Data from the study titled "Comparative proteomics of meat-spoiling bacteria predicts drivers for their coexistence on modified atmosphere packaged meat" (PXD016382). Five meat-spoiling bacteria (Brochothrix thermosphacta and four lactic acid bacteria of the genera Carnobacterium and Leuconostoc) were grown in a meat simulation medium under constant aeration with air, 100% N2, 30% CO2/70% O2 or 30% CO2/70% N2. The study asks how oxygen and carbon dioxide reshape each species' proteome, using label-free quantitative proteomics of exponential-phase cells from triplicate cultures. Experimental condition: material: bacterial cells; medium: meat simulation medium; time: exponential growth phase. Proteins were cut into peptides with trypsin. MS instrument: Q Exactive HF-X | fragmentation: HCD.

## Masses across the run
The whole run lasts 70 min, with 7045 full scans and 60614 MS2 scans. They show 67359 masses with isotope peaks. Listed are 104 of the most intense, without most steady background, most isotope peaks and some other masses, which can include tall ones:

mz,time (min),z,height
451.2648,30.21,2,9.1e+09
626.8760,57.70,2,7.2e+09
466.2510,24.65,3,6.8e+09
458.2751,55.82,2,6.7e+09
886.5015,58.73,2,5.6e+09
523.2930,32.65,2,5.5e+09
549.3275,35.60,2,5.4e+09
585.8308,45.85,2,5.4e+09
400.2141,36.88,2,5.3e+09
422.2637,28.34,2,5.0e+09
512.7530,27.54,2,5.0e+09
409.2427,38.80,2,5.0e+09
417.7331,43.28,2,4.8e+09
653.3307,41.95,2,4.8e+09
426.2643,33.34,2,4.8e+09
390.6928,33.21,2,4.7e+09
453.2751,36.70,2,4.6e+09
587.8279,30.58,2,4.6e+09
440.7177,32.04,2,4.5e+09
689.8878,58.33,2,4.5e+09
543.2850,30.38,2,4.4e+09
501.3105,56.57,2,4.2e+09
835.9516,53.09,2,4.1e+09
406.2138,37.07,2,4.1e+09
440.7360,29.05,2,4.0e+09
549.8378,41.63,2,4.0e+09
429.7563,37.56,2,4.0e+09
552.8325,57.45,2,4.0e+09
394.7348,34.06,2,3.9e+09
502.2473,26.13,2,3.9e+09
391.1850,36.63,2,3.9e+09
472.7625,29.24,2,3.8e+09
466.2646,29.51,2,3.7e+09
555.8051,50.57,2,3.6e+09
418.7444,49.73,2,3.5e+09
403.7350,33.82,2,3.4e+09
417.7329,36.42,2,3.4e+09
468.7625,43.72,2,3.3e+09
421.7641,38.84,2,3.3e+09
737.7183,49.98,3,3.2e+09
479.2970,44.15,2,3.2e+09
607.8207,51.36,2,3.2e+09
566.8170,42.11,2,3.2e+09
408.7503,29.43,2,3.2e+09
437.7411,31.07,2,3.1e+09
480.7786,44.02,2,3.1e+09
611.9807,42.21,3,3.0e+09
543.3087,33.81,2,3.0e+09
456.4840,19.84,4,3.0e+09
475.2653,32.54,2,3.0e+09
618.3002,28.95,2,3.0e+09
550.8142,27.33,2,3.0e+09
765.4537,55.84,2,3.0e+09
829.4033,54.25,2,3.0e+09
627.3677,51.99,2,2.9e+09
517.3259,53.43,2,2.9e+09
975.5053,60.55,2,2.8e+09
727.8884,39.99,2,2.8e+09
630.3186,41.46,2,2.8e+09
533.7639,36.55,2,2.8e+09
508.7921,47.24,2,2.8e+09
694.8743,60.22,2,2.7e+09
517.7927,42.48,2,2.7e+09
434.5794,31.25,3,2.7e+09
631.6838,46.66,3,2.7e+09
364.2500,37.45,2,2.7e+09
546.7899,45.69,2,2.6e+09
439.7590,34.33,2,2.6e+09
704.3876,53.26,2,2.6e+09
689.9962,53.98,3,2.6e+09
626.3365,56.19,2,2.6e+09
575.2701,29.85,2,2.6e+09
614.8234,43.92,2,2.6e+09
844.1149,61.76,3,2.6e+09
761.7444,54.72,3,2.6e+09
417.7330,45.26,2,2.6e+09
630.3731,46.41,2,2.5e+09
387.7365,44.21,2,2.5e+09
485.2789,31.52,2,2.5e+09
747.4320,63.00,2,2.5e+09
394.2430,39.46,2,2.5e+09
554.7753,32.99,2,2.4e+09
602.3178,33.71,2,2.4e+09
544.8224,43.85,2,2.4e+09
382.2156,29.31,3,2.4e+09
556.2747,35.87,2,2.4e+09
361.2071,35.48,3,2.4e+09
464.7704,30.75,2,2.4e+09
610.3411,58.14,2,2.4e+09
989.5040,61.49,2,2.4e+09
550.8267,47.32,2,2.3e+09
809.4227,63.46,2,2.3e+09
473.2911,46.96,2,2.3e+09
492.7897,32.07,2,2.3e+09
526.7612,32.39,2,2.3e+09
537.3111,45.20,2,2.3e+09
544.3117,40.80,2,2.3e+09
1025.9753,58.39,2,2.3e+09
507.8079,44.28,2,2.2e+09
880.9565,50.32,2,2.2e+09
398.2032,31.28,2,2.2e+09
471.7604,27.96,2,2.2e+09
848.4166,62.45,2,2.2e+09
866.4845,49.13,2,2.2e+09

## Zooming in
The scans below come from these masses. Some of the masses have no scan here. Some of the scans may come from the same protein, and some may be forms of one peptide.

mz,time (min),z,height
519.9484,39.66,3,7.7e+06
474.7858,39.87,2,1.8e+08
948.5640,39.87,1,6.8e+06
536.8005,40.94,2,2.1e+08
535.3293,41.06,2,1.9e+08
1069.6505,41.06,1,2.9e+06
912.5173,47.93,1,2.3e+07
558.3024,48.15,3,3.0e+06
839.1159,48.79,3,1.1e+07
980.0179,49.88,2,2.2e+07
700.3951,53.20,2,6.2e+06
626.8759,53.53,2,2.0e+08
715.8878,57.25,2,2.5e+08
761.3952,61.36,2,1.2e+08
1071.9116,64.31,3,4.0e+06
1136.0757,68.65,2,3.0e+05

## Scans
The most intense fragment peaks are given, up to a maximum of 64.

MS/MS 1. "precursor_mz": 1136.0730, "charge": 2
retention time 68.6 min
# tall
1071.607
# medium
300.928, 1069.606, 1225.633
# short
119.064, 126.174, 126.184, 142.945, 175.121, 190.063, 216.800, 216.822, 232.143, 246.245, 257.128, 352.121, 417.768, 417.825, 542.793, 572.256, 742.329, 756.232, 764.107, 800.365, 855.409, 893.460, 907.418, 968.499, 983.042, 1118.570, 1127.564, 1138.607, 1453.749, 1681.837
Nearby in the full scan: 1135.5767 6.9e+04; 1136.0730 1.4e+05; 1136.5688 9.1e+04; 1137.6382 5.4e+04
Best candidate: QQFNADLDISGILLTMYDGR isolated at M+1, 95%; or QQFN(deam)ADLDISGILLTMYDGR, 5%
Protein: Sporulation initiation inhibitor protein Soj (C122C_0774, A0A9Q3SW57)
Fragment assignments under the best match: {"175.121": "y(1)", "232.143": "y(2)", "257.128": "b(2)", "572.256": "b(5)-NH3", "742.329": "y(6)", "800.365": "b(7)-NH3", "855.409": "y(7)", "968.499": "y(8)", "1138.607": "y(10)", "1225.633": "y(11)", "1453.749": "y(13)"}

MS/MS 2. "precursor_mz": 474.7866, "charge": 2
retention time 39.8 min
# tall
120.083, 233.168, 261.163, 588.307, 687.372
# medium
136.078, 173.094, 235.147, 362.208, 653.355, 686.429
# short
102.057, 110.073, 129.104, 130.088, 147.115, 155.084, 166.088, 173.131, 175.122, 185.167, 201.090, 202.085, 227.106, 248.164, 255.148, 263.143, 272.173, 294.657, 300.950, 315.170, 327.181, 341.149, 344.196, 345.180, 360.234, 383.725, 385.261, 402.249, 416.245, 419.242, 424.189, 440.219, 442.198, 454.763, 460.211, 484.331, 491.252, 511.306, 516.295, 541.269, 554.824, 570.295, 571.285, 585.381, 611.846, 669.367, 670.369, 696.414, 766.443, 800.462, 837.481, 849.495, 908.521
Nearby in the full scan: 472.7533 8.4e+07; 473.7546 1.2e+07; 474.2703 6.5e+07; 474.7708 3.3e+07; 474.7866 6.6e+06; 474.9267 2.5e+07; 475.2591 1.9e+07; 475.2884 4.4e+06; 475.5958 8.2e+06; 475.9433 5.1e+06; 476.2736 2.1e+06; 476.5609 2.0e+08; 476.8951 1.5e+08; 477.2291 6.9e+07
Best candidate: VYTTVIPR, 99%
Protein: Sporulation initiation inhibitor protein Soj (C122C_0774, A0A9Q3SW57)
Fragment assignments: {"136.078": "imm(Y)", "175.122": "y(1)", "235.147": "a(2)", "255.148": "y(2)-NH3", "263.143": "b(2)", "272.173": "y(2)", "385.261": "y(3)", "416.245": "y(7)-H2O 2+", "484.331": "y(4)", "585.381": "y(5)", "686.429": "y(6)", "849.495": "y(7)"}
Probable second peptide in the scan: AENSLAALHNLNR [z=3] - b(2) 201.090, y(3) 402.249, y(4) 516.295, y(5) 653.355, y(6) 766.443, y(7) 837.481, y(8) 908.521

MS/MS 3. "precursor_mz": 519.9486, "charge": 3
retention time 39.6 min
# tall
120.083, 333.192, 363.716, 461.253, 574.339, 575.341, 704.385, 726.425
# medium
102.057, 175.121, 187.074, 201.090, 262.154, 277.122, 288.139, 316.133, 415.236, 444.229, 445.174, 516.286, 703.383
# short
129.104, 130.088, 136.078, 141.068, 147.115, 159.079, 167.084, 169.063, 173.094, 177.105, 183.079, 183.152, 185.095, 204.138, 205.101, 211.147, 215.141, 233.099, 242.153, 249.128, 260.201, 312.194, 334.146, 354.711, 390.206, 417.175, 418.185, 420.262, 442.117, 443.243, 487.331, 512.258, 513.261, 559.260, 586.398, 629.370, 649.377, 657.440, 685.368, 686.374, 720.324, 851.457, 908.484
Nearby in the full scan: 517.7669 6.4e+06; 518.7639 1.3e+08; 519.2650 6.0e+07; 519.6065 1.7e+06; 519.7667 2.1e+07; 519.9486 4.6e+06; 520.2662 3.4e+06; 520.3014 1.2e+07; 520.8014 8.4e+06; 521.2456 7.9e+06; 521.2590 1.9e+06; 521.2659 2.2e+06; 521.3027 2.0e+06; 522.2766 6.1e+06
Best candidate: EMPKDHYAVGGILK, 90%
Protein: Tautomerase (C122C_0336, A0A9Q3XSV1)
Fragment assignments: {"102.057": "a(1)", "129.104": "y(1)-H2O", "130.088": "y(1)-NH3", "136.078": "imm(Y)", "147.115": "y(1)", "233.099": "a(2)", "260.201": "y(2)", "487.331": "y(5)", "586.398": "y(6)", "649.377": "y(12) 2+", "657.440": "y(7)", "720.324": "b(6)-H2O"}
Probable second peptide in the scan: EALPLTPNGK [z=2] - b(2) 201.090, y(2) 204.138, y(4) 415.236, y(5) 516.286, y(6) 629.370, y(7) 726.425

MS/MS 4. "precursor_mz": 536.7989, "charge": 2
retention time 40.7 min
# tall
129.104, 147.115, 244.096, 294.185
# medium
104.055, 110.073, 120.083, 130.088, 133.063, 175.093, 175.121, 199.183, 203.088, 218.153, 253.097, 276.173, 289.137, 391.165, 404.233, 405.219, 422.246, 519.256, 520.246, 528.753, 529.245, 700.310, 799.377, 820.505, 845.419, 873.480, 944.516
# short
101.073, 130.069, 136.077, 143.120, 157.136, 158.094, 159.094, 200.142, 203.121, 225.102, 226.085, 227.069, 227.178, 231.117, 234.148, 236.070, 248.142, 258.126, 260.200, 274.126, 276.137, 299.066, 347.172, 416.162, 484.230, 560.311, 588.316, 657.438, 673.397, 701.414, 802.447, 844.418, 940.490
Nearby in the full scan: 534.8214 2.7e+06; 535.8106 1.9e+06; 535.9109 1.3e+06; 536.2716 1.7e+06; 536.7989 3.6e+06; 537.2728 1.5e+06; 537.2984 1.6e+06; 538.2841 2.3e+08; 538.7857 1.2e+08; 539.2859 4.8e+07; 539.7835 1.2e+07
Compared with scan 3, the neutral mass is about 485.24 Da lighter. Shared peaks include scan 3's y(1), y(2) and y(7).
Best candidate: DHYAVGGILK, 99%
Protein: Tautomerase (C122C_0336, A0A9Q3XSV1)
Fragment assignments: {"110.073": "imm(H)", "129.104": "y(1)-H2O", "130.088": "y(1)-NH3", "136.077": "imm(Y)", "147.115": "y(1)", "225.102": "a(2)", "253.097": "b(2)", "260.200": "y(2)", "416.162": "b(3)", "657.438": "y(7)", "700.310": "b(7)", "820.505": "y(8)"}

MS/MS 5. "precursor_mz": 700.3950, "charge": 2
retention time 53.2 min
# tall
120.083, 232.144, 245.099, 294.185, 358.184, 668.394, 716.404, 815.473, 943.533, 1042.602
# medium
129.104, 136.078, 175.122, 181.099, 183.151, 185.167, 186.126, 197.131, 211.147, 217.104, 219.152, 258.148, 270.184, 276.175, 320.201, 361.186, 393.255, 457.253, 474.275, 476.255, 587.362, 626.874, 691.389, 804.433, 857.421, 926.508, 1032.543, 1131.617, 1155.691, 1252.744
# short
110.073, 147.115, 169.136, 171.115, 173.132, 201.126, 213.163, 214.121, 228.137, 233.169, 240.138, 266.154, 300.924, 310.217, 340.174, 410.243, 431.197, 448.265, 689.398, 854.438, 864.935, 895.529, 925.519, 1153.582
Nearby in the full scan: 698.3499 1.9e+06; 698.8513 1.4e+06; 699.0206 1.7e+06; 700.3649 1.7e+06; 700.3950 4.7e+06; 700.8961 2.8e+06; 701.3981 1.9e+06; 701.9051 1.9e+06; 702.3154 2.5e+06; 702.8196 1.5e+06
Best candidate: M(ox)PIVQVELLEGR, 99%
Protein: Tautomerase (C122C_0336, A0A9Q3XSV1)
Fragment assignments: {"175.122": "y(1)", "181.099": "b(2)-CH4SO", "183.151": "internal PI-CO", "185.167": "internal IV-CO", "211.147": "internal PI", "213.163": "internal IV", "217.104": "a(2)", "228.137": "internal VQ", "232.144": "y(2)", "245.099": "b(2)", "294.185": "b(3)-CH4SO", "310.217": "internal PIV", "340.174": "b(3)-H2O", "358.184": "b(3)", "361.186": "y(3)", "393.255": "b(4)-CH4SO", "457.253": "b(4)", "474.275": "y(4)", "587.362": "y(5)", "626.874": "y(11) 2+", "668.394": "prec-CH4SO 2+", "691.389": "prec-H2O 2+", "716.404": "y(6)", "815.473": "y(7)", "925.519": "y(8)-H2O", "926.508": "b(8)", "943.533": "y(8)", "1042.602": "y(9)", "1155.691": "y(10)", "1252.744": "y(11)"}

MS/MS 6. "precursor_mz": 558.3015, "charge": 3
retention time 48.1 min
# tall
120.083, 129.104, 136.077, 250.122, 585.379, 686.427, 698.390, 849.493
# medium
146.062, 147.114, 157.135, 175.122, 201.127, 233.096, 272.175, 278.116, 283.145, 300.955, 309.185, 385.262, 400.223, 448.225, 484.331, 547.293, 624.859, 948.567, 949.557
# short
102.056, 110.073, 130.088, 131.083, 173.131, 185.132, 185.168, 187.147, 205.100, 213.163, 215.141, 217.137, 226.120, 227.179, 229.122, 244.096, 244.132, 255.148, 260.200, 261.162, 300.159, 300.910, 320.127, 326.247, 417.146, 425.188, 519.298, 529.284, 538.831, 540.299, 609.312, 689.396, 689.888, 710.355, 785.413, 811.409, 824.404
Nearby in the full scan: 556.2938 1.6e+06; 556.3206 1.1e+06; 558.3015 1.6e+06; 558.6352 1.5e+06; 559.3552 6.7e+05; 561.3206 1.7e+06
Relative to scan 2, the neutral mass is about 724.32 Da heavier. The peaks in common include scan 2's y(1), y(2), y(3), y(4), y(5), y(6) and y(7).
Best candidate: NYFGDKVYTTVIPR, 99%
Protein: Sporulation initiation inhibitor protein Soj (C122C_0774, A0A9Q3SW57)
Fragment assignments: {"120.083": "imm(F)", "136.077": "imm(Y)", "173.131": "internal TV-CO", "175.122": "y(1)", "185.168": "internal VI-CO", "201.127": "internal TV", "205.100": "internal FG", "213.163": "internal VI", "244.132": "internal DK", "250.122": "a(2)", "255.148": "y(2)-NH3", "272.175": "y(2)", "278.116": "b(2)", "320.127": "internal FGD", "385.262": "y(3)", "400.223": "internal GDKV", "425.188": "b(3)", "448.225": "internal FGDK", "484.331": "y(4)", "538.831": "y(9) 2+", "585.379": "y(5)", "624.859": "y(11) 2+", "686.427": "y(6)", "689.396": "y(12)-H2O 2+", "689.888": "y(12)-NH3 2+", "698.390": "y(12) 2+", "824.404": "b(7)", "849.493": "y(7)", "948.567": "y(8)"}

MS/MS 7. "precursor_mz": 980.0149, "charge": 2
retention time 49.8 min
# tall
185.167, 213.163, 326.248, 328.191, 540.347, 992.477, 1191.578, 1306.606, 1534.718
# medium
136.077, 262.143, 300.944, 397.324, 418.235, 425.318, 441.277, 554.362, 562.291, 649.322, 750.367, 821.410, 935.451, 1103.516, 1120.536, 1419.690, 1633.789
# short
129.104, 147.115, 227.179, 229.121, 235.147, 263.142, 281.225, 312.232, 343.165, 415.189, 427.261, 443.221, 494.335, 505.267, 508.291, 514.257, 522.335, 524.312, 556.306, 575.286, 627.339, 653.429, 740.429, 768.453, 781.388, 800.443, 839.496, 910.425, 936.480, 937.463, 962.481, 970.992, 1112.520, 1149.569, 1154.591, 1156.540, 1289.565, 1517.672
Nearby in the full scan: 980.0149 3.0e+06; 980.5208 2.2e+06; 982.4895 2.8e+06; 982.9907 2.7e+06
Best candidate: VLLVDIDAQGNATSGSGVDK, 99%
Protein: Sporulation initiation inhibitor protein Soj (C122C_0774, A0A9Q3SW57)
Fragment assignments: {"129.104": "y(1)-H2O", "147.115": "y(1)", "185.167": "a(2)", "213.163": "b(2)", "227.179": "internal LL", "229.121": "internal DI", "262.143": "y(2)", "326.248": "b(3)", "328.191": "internal LVD", "397.324": "a(4)", "415.189": "internal DIDA", "418.235": "y(4)", "425.318": "b(4)", "441.277": "internal LLVD", "443.221": "internal VDID", "505.267": "y(5)", "522.335": "b(5)-H2O", "540.347": "b(5)", "562.291": "y(6)", "649.322": "y(7)", "653.429": "b(6)", "750.367": "y(8)", "768.453": "b(7)", "821.410": "y(9)", "839.496": "b(8)", "935.451": "y(10)", "992.477": "y(11)", "1103.516": "y(12)-NH3", "1120.536": "y(12)", "1191.578": "y(13)", "1306.606": "y(14)", "1419.690": "y(15)", "1534.718": "y(16)", "1633.789": "y(17)"}

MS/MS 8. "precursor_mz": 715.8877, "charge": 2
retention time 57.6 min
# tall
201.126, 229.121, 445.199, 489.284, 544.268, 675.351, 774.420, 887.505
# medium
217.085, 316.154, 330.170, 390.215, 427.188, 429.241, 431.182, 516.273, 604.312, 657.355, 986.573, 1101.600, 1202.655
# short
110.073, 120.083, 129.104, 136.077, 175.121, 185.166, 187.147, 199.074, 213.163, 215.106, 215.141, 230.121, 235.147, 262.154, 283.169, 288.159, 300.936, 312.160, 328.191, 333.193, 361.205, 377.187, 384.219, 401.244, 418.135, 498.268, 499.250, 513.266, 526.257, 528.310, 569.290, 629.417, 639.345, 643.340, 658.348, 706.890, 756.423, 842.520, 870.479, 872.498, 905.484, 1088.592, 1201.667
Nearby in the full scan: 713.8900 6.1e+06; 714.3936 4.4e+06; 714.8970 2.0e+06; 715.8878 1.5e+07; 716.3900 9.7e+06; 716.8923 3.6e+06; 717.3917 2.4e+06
Best candidate: DITDVIVADVGASR, 99%
Protein: Tautomerase (C122C_0336, A0A9Q3XSV1)
Fragment assignments: {"175.121": "y(1)", "185.166": "internal VI-CO", "187.147": "internal IT-CO", "199.074": "internal TD-H2O", "201.126": "a(2)", "213.163": "internal VI", "215.106": "internal DV", "215.141": "internal IT", "217.085": "internal TD", "229.121": "b(2)", "262.154": "y(2)", "312.160": "b(3)-H2O", "316.154": "internal TDV", "328.191": "internal DVI", "330.170": "b(3)", "333.193": "y(3)", "390.215": "y(4)", "427.188": "b(4)-H2O", "429.241": "internal ITDV", "445.199": "b(4)", "489.284": "y(5)", "516.273": "a(5)", "526.257": "b(5)-H2O", "544.268": "b(5)", "604.312": "y(6)", "639.345": "b(6)-H2O", "657.355": "b(6)", "675.351": "y(7)", "756.423": "b(7)", "774.420": "y(8)", "870.479": "y(9)-NH3", "887.505": "y(9)", "986.573": "y(10)", "1101.600": "y(11)", "1202.655": "y(12)"}

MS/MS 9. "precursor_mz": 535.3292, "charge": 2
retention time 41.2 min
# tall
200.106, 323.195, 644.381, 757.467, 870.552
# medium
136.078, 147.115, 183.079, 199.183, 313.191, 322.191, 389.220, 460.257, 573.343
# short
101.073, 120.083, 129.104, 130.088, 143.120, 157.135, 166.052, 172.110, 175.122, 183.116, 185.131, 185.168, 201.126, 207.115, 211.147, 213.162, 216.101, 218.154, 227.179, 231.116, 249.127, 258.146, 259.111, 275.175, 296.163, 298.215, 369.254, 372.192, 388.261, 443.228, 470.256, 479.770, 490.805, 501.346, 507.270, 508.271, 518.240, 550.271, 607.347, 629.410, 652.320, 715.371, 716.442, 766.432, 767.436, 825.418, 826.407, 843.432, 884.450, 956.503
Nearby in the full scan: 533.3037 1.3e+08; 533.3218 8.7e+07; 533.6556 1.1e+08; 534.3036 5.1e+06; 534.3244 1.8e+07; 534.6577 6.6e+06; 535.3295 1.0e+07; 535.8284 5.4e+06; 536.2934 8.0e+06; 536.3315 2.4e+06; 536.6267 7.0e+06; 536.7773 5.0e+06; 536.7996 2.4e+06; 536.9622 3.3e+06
Best candidate: AQIIALANQK, 99%
Protein: Sporulation initiation inhibitor protein Soj (C122C_0774, A0A9Q3SW57)
Fragment assignments: {"101.073": "imm(Q)", "129.104": "y(1)-H2O", "130.088": "y(1)-NH3", "147.115": "y(1)", "157.135": "internal IA-CO", "172.110": "a(2)", "183.079": "b(2)-NH3", "185.131": "internal IA", "199.183": "internal II-CO", "200.106": "b(2)", "227.179": "internal II", "258.146": "y(2)-NH3", "275.175": "y(2)", "296.163": "b(3)-NH3", "298.215": "internal IIA", "313.191": "b(3)", "369.254": "internal IALA", "372.192": "y(3)-NH3", "389.220": "y(3)", "443.228": "y(4)-NH3", "460.257": "y(4)", "573.343": "y(5)", "644.381": "y(6)", "757.467": "y(7)", "870.552": "y(8)"}

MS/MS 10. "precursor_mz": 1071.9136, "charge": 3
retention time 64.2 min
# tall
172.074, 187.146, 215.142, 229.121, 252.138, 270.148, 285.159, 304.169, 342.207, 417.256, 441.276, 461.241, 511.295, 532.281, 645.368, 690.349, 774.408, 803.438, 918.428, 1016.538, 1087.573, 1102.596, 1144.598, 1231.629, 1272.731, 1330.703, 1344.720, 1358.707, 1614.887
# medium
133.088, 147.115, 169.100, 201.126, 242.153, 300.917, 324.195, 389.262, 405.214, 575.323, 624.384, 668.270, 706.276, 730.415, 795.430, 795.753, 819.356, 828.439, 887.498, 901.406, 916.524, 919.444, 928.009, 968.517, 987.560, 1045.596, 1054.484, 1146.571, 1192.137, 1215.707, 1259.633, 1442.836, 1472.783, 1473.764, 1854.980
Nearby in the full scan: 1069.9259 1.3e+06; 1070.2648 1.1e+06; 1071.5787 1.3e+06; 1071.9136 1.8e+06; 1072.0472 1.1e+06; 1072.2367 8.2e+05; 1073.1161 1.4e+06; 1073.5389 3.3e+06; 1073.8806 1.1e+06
Best candidate: EVIVPTDNYDLVPATIQLSGAEIELAGQEK isolated at M+1, 99%
Protein: Sporulation initiation inhibitor protein Soj (C122C_0774, A0A9Q3SW57)
Fragment assignments: {"147.115": "y(1)", "201.126": "a(2)", "229.121": "b(2)", "242.153": "internal LAG", "252.138": "internal PAT-H2O", "270.148": "internal PAT", "324.195": "b(3)-H2O", "342.207": "b(3)", "441.276": "b(4)", "461.241": "y(4)", "511.295": "internal PATIQ", "532.281": "y(5)", "624.384": "internal PATIQL", "645.368": "y(6)", "706.276": "internal PTDNYD", "774.408": "y(7)", "887.498": "y(8)", "928.009": "y(18) 2+", "1016.538": "y(9)", "1087.573": "y(10)", "1144.598": "y(11)", "1231.629": "y(12)", "1259.633": "b(11)", "1330.703": "a(12)", "1344.720": "y(13)", "1358.707": "b(12)", "1472.783": "y(14)", "1854.980": "y(18)"}

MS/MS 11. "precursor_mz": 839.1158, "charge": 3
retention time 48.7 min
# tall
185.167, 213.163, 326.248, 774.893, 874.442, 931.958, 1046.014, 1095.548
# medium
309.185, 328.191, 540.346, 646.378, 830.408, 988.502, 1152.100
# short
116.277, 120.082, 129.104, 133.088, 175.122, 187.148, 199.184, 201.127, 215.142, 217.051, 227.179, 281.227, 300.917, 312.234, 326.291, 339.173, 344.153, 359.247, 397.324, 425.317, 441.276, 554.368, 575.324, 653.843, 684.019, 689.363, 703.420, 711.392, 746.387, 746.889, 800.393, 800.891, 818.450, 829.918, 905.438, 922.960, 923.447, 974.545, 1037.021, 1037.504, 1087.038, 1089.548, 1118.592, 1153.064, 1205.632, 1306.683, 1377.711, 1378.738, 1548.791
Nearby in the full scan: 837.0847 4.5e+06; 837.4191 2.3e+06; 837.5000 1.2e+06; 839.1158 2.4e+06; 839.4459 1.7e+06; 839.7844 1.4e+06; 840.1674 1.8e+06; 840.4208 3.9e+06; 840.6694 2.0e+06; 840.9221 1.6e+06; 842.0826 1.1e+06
Against scan 7, this peptide measures about 556.31 Da heavier. Recurring here: that scan's b(2), b(3), b(4) and b(5). Shifted by that mass: that scan's y(1) to 703.420 (y(6) here), y(2) to 818.450 (y(7) here), y(4) to 974.545 (y(9) here), y(6) to 1118.592 (y(11) here), y(7) to 1205.632 (y(12) here).
Best candidate: VLLVDIDAQGNATSGSGVDKSELAR, 99%
Protein: Sporulation initiation inhibitor protein Soj (C122C_0774, A0A9Q3SW57)
Fragment assignments: {"175.122": "y(1)", "185.167": "a(2)", "199.184": "internal LL-CO", "213.163": "b(2)", "227.179": "internal LL", "326.248": "b(3)", "328.191": "internal LVD", "344.153": "internal DID", "359.247": "y(3)", "397.324": "a(4)", "425.317": "b(4)", "441.276": "internal LLVD", "540.346": "b(5)", "575.324": "y(5)", "653.843": "y(13) 2+", "689.363": "y(14) 2+", "703.420": "y(6)", "746.387": "y(15) 2+", "746.889": "y(15) 2+ 13C", "774.893": "y(16) 2+", "818.450": "y(7)", "829.918": "y(17)-H2O 2+", "830.408": "y(17)-NH3 2+", "874.442": "y(18) 2+", "922.960": "y(19)-H2O 2+", "923.447": "y(19)-NH3 2+", "931.958": "y(19) 2+", "974.545": "y(9)", "988.502": "y(20) 2+", "1037.021": "y(21)-H2O 2+", "1037.504": "y(21)-NH3 2+", "1046.014": "y(21) 2+", "1087.038": "y(22)-NH3 2+", "1095.548": "y(22) 2+", "1118.592": "y(11)", "1152.100": "y(23) 2+", "1205.632": "y(12)", "1306.683": "y(13)", "1377.711": "y(14)", "1548.791": "y(16)"}

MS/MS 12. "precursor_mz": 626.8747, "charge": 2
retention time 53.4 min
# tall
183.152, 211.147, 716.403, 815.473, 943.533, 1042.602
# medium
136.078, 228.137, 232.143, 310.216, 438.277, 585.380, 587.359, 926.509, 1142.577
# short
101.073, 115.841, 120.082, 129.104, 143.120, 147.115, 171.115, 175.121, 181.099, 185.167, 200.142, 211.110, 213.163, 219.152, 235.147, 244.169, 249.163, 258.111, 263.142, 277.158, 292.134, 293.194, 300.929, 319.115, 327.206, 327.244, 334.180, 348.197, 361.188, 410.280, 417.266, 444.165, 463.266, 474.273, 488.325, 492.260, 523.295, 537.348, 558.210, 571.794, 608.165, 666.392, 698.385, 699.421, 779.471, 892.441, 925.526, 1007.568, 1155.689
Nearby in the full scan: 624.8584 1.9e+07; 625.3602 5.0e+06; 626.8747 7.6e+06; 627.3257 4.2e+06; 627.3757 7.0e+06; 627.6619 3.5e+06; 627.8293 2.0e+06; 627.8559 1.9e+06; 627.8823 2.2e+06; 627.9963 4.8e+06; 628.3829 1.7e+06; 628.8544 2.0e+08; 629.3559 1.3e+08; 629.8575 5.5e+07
Against scan 5, this peptide measures about 147.04 Da lighter. Shared peaks include that scan's y(3), y(4), y(5), y(6), y(7), y(8), y(9) and y(10). Moved by the same mass: scan 5's b(3) to 211.147 (b(2) here), b(4) to 310.216 (b(3) here), b(8) to 779.471 (b(7) here).
Best candidate: PIVQVELLEGR, 99%
Protein: Tautomerase (C122C_0336, A0A9Q3XSV1)
Fragment assignments: {"101.073": "imm(Q)", "175.121": "y(1)", "183.152": "a(2)", "185.167": "internal IV-CO", "200.142": "internal VQ-CO", "211.147": "b(2)", "213.163": "internal IV", "228.137": "internal VQ", "232.143": "y(2)", "310.216": "b(3)", "327.206": "internal VQV", "361.188": "y(3)", "410.280": "a(4)", "438.277": "b(4)", "463.266": "y(8)-H2O 2+", "474.273": "y(4)", "537.348": "b(5)", "587.359": "y(5)", "666.392": "b(6)", "716.403": "y(6)", "779.471": "b(7)", "815.473": "y(7)", "925.526": "y(8)-H2O", "926.509": "y(8)-NH3", "943.533": "y(8)", "1042.602": "y(9)", "1155.689": "y(10)"}

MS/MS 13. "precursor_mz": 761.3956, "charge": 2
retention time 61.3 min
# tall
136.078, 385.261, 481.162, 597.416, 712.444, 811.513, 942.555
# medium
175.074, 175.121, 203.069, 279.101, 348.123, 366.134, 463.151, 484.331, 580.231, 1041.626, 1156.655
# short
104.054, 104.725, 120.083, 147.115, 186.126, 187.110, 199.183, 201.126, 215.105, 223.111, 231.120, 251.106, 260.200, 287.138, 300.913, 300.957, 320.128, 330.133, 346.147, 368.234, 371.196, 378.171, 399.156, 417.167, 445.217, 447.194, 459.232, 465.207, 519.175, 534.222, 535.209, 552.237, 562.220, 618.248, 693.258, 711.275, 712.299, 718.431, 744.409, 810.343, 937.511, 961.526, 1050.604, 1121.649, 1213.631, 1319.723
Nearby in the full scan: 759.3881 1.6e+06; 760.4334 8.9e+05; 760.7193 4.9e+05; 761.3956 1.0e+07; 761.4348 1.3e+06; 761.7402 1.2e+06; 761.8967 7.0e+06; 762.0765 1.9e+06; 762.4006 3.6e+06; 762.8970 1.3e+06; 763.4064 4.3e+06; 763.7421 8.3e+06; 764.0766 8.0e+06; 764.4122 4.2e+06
Best candidate: DSYDVMVDLVPIR, 99%
Protein: Sporulation initiation inhibitor protein Soj (C122C_0774, A0A9Q3SW57)
Fragment assignments: {"104.054": "imm(M)", "136.078": "imm(Y)", "175.074": "a(2)", "175.121": "y(1)", "187.110": "internal DV-CO", "203.069": "b(2)", "215.105": "internal DV", "223.111": "internal SY-CO", "231.120": "internal VM", "251.106": "internal SY", "279.101": "internal YD", "346.147": "internal DVM", "348.123": "b(3)-H2O", "366.134": "b(3)", "368.234": "y(3)-NH3", "378.171": "internal YDV", "385.261": "y(3)", "445.217": "internal DVMV", "459.232": "internal MVDL", "463.151": "b(4)-H2O", "465.207": "internal SYDV", "481.162": "b(4)", "484.331": "y(4)", "552.237": "a(5)", "562.220": "b(5)-H2O", "580.231": "b(5)", "597.416": "y(5)", "693.258": "b(6)-H2O", "711.275": "b(6)", "712.444": "y(6)", "810.343": "b(7)", "811.513": "y(7)", "942.555": "y(8)", "1041.626": "y(9)", "1156.655": "y(10)", "1319.723": "y(11)"}

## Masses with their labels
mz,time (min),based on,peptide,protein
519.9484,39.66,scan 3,EMPKDHYAVGGILK,Tautomerase (A0A9Q3XSV1)
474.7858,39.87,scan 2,VYTTVIPR,Sporulation initiation inhibitor protein Soj (A0A9Q3SW57)
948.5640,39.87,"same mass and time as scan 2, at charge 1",VYTTVIPR,Sporulation initiation inhibitor protein Soj (A0A9Q3SW57)
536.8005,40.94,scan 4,DHYAVGGILK,Tautomerase (A0A9Q3XSV1)
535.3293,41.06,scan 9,AQIIALANQK,Sporulation initiation inhibitor protein Soj (A0A9Q3SW57)
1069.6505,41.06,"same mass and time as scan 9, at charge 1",AQIIALANQK,Sporulation initiation inhibitor protein Soj (A0A9Q3SW57)
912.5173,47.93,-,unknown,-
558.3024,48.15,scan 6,NYFGDKVYTTVIPR,Sporulation initiation inhibitor protein Soj (A0A9Q3SW57)
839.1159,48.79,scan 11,VLLVDIDAQGNATSGSGVDKSELAR,Sporulation initiation inhibitor protein Soj (A0A9Q3SW57)
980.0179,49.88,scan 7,VLLVDIDAQGNATSGSGVDK,Sporulation initiation inhibitor protein Soj (A0A9Q3SW57)
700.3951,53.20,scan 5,M(ox)PIVQVELLEGR,Tautomerase (A0A9Q3XSV1)
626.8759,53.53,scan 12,PIVQVELLEGR,Tautomerase (A0A9Q3XSV1)
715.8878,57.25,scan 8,DITDVIVADVGASR,Tautomerase (A0A9Q3XSV1)
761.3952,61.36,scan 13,DSYDVMVDLVPIR,Sporulation initiation inhibitor protein Soj (A0A9Q3SW57)
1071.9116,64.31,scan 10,EVIVPTDNYDLVPATIQLSGAEIELAGQEK isolated at M+1,Sporulation initiation inhibitor protein Soj (A0A9Q3SW57)
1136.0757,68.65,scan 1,QQFNADLDISGILLTMYDGR isolated at M+1,Sporulation initiation inhibitor protein Soj (A0A9Q3SW57)

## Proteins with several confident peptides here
- Scans 1, 2, 6, 7, 9, 10, 11 and 13: 8 peptides of Sporulation initiation inhibitor protein Soj (C122C_0774, A0A9Q3SW57). These scans cover residues 2-11, 34-101, 168-187 and 200-213 of its 253 residues.
- Scans 3, 4, 5, 8 and 12: 5 peptides of Tautomerase (C122C_0336, A0A9Q3XSV1). These scans cover residues 1-12, 23-36 and 45-58 of its 61 residues.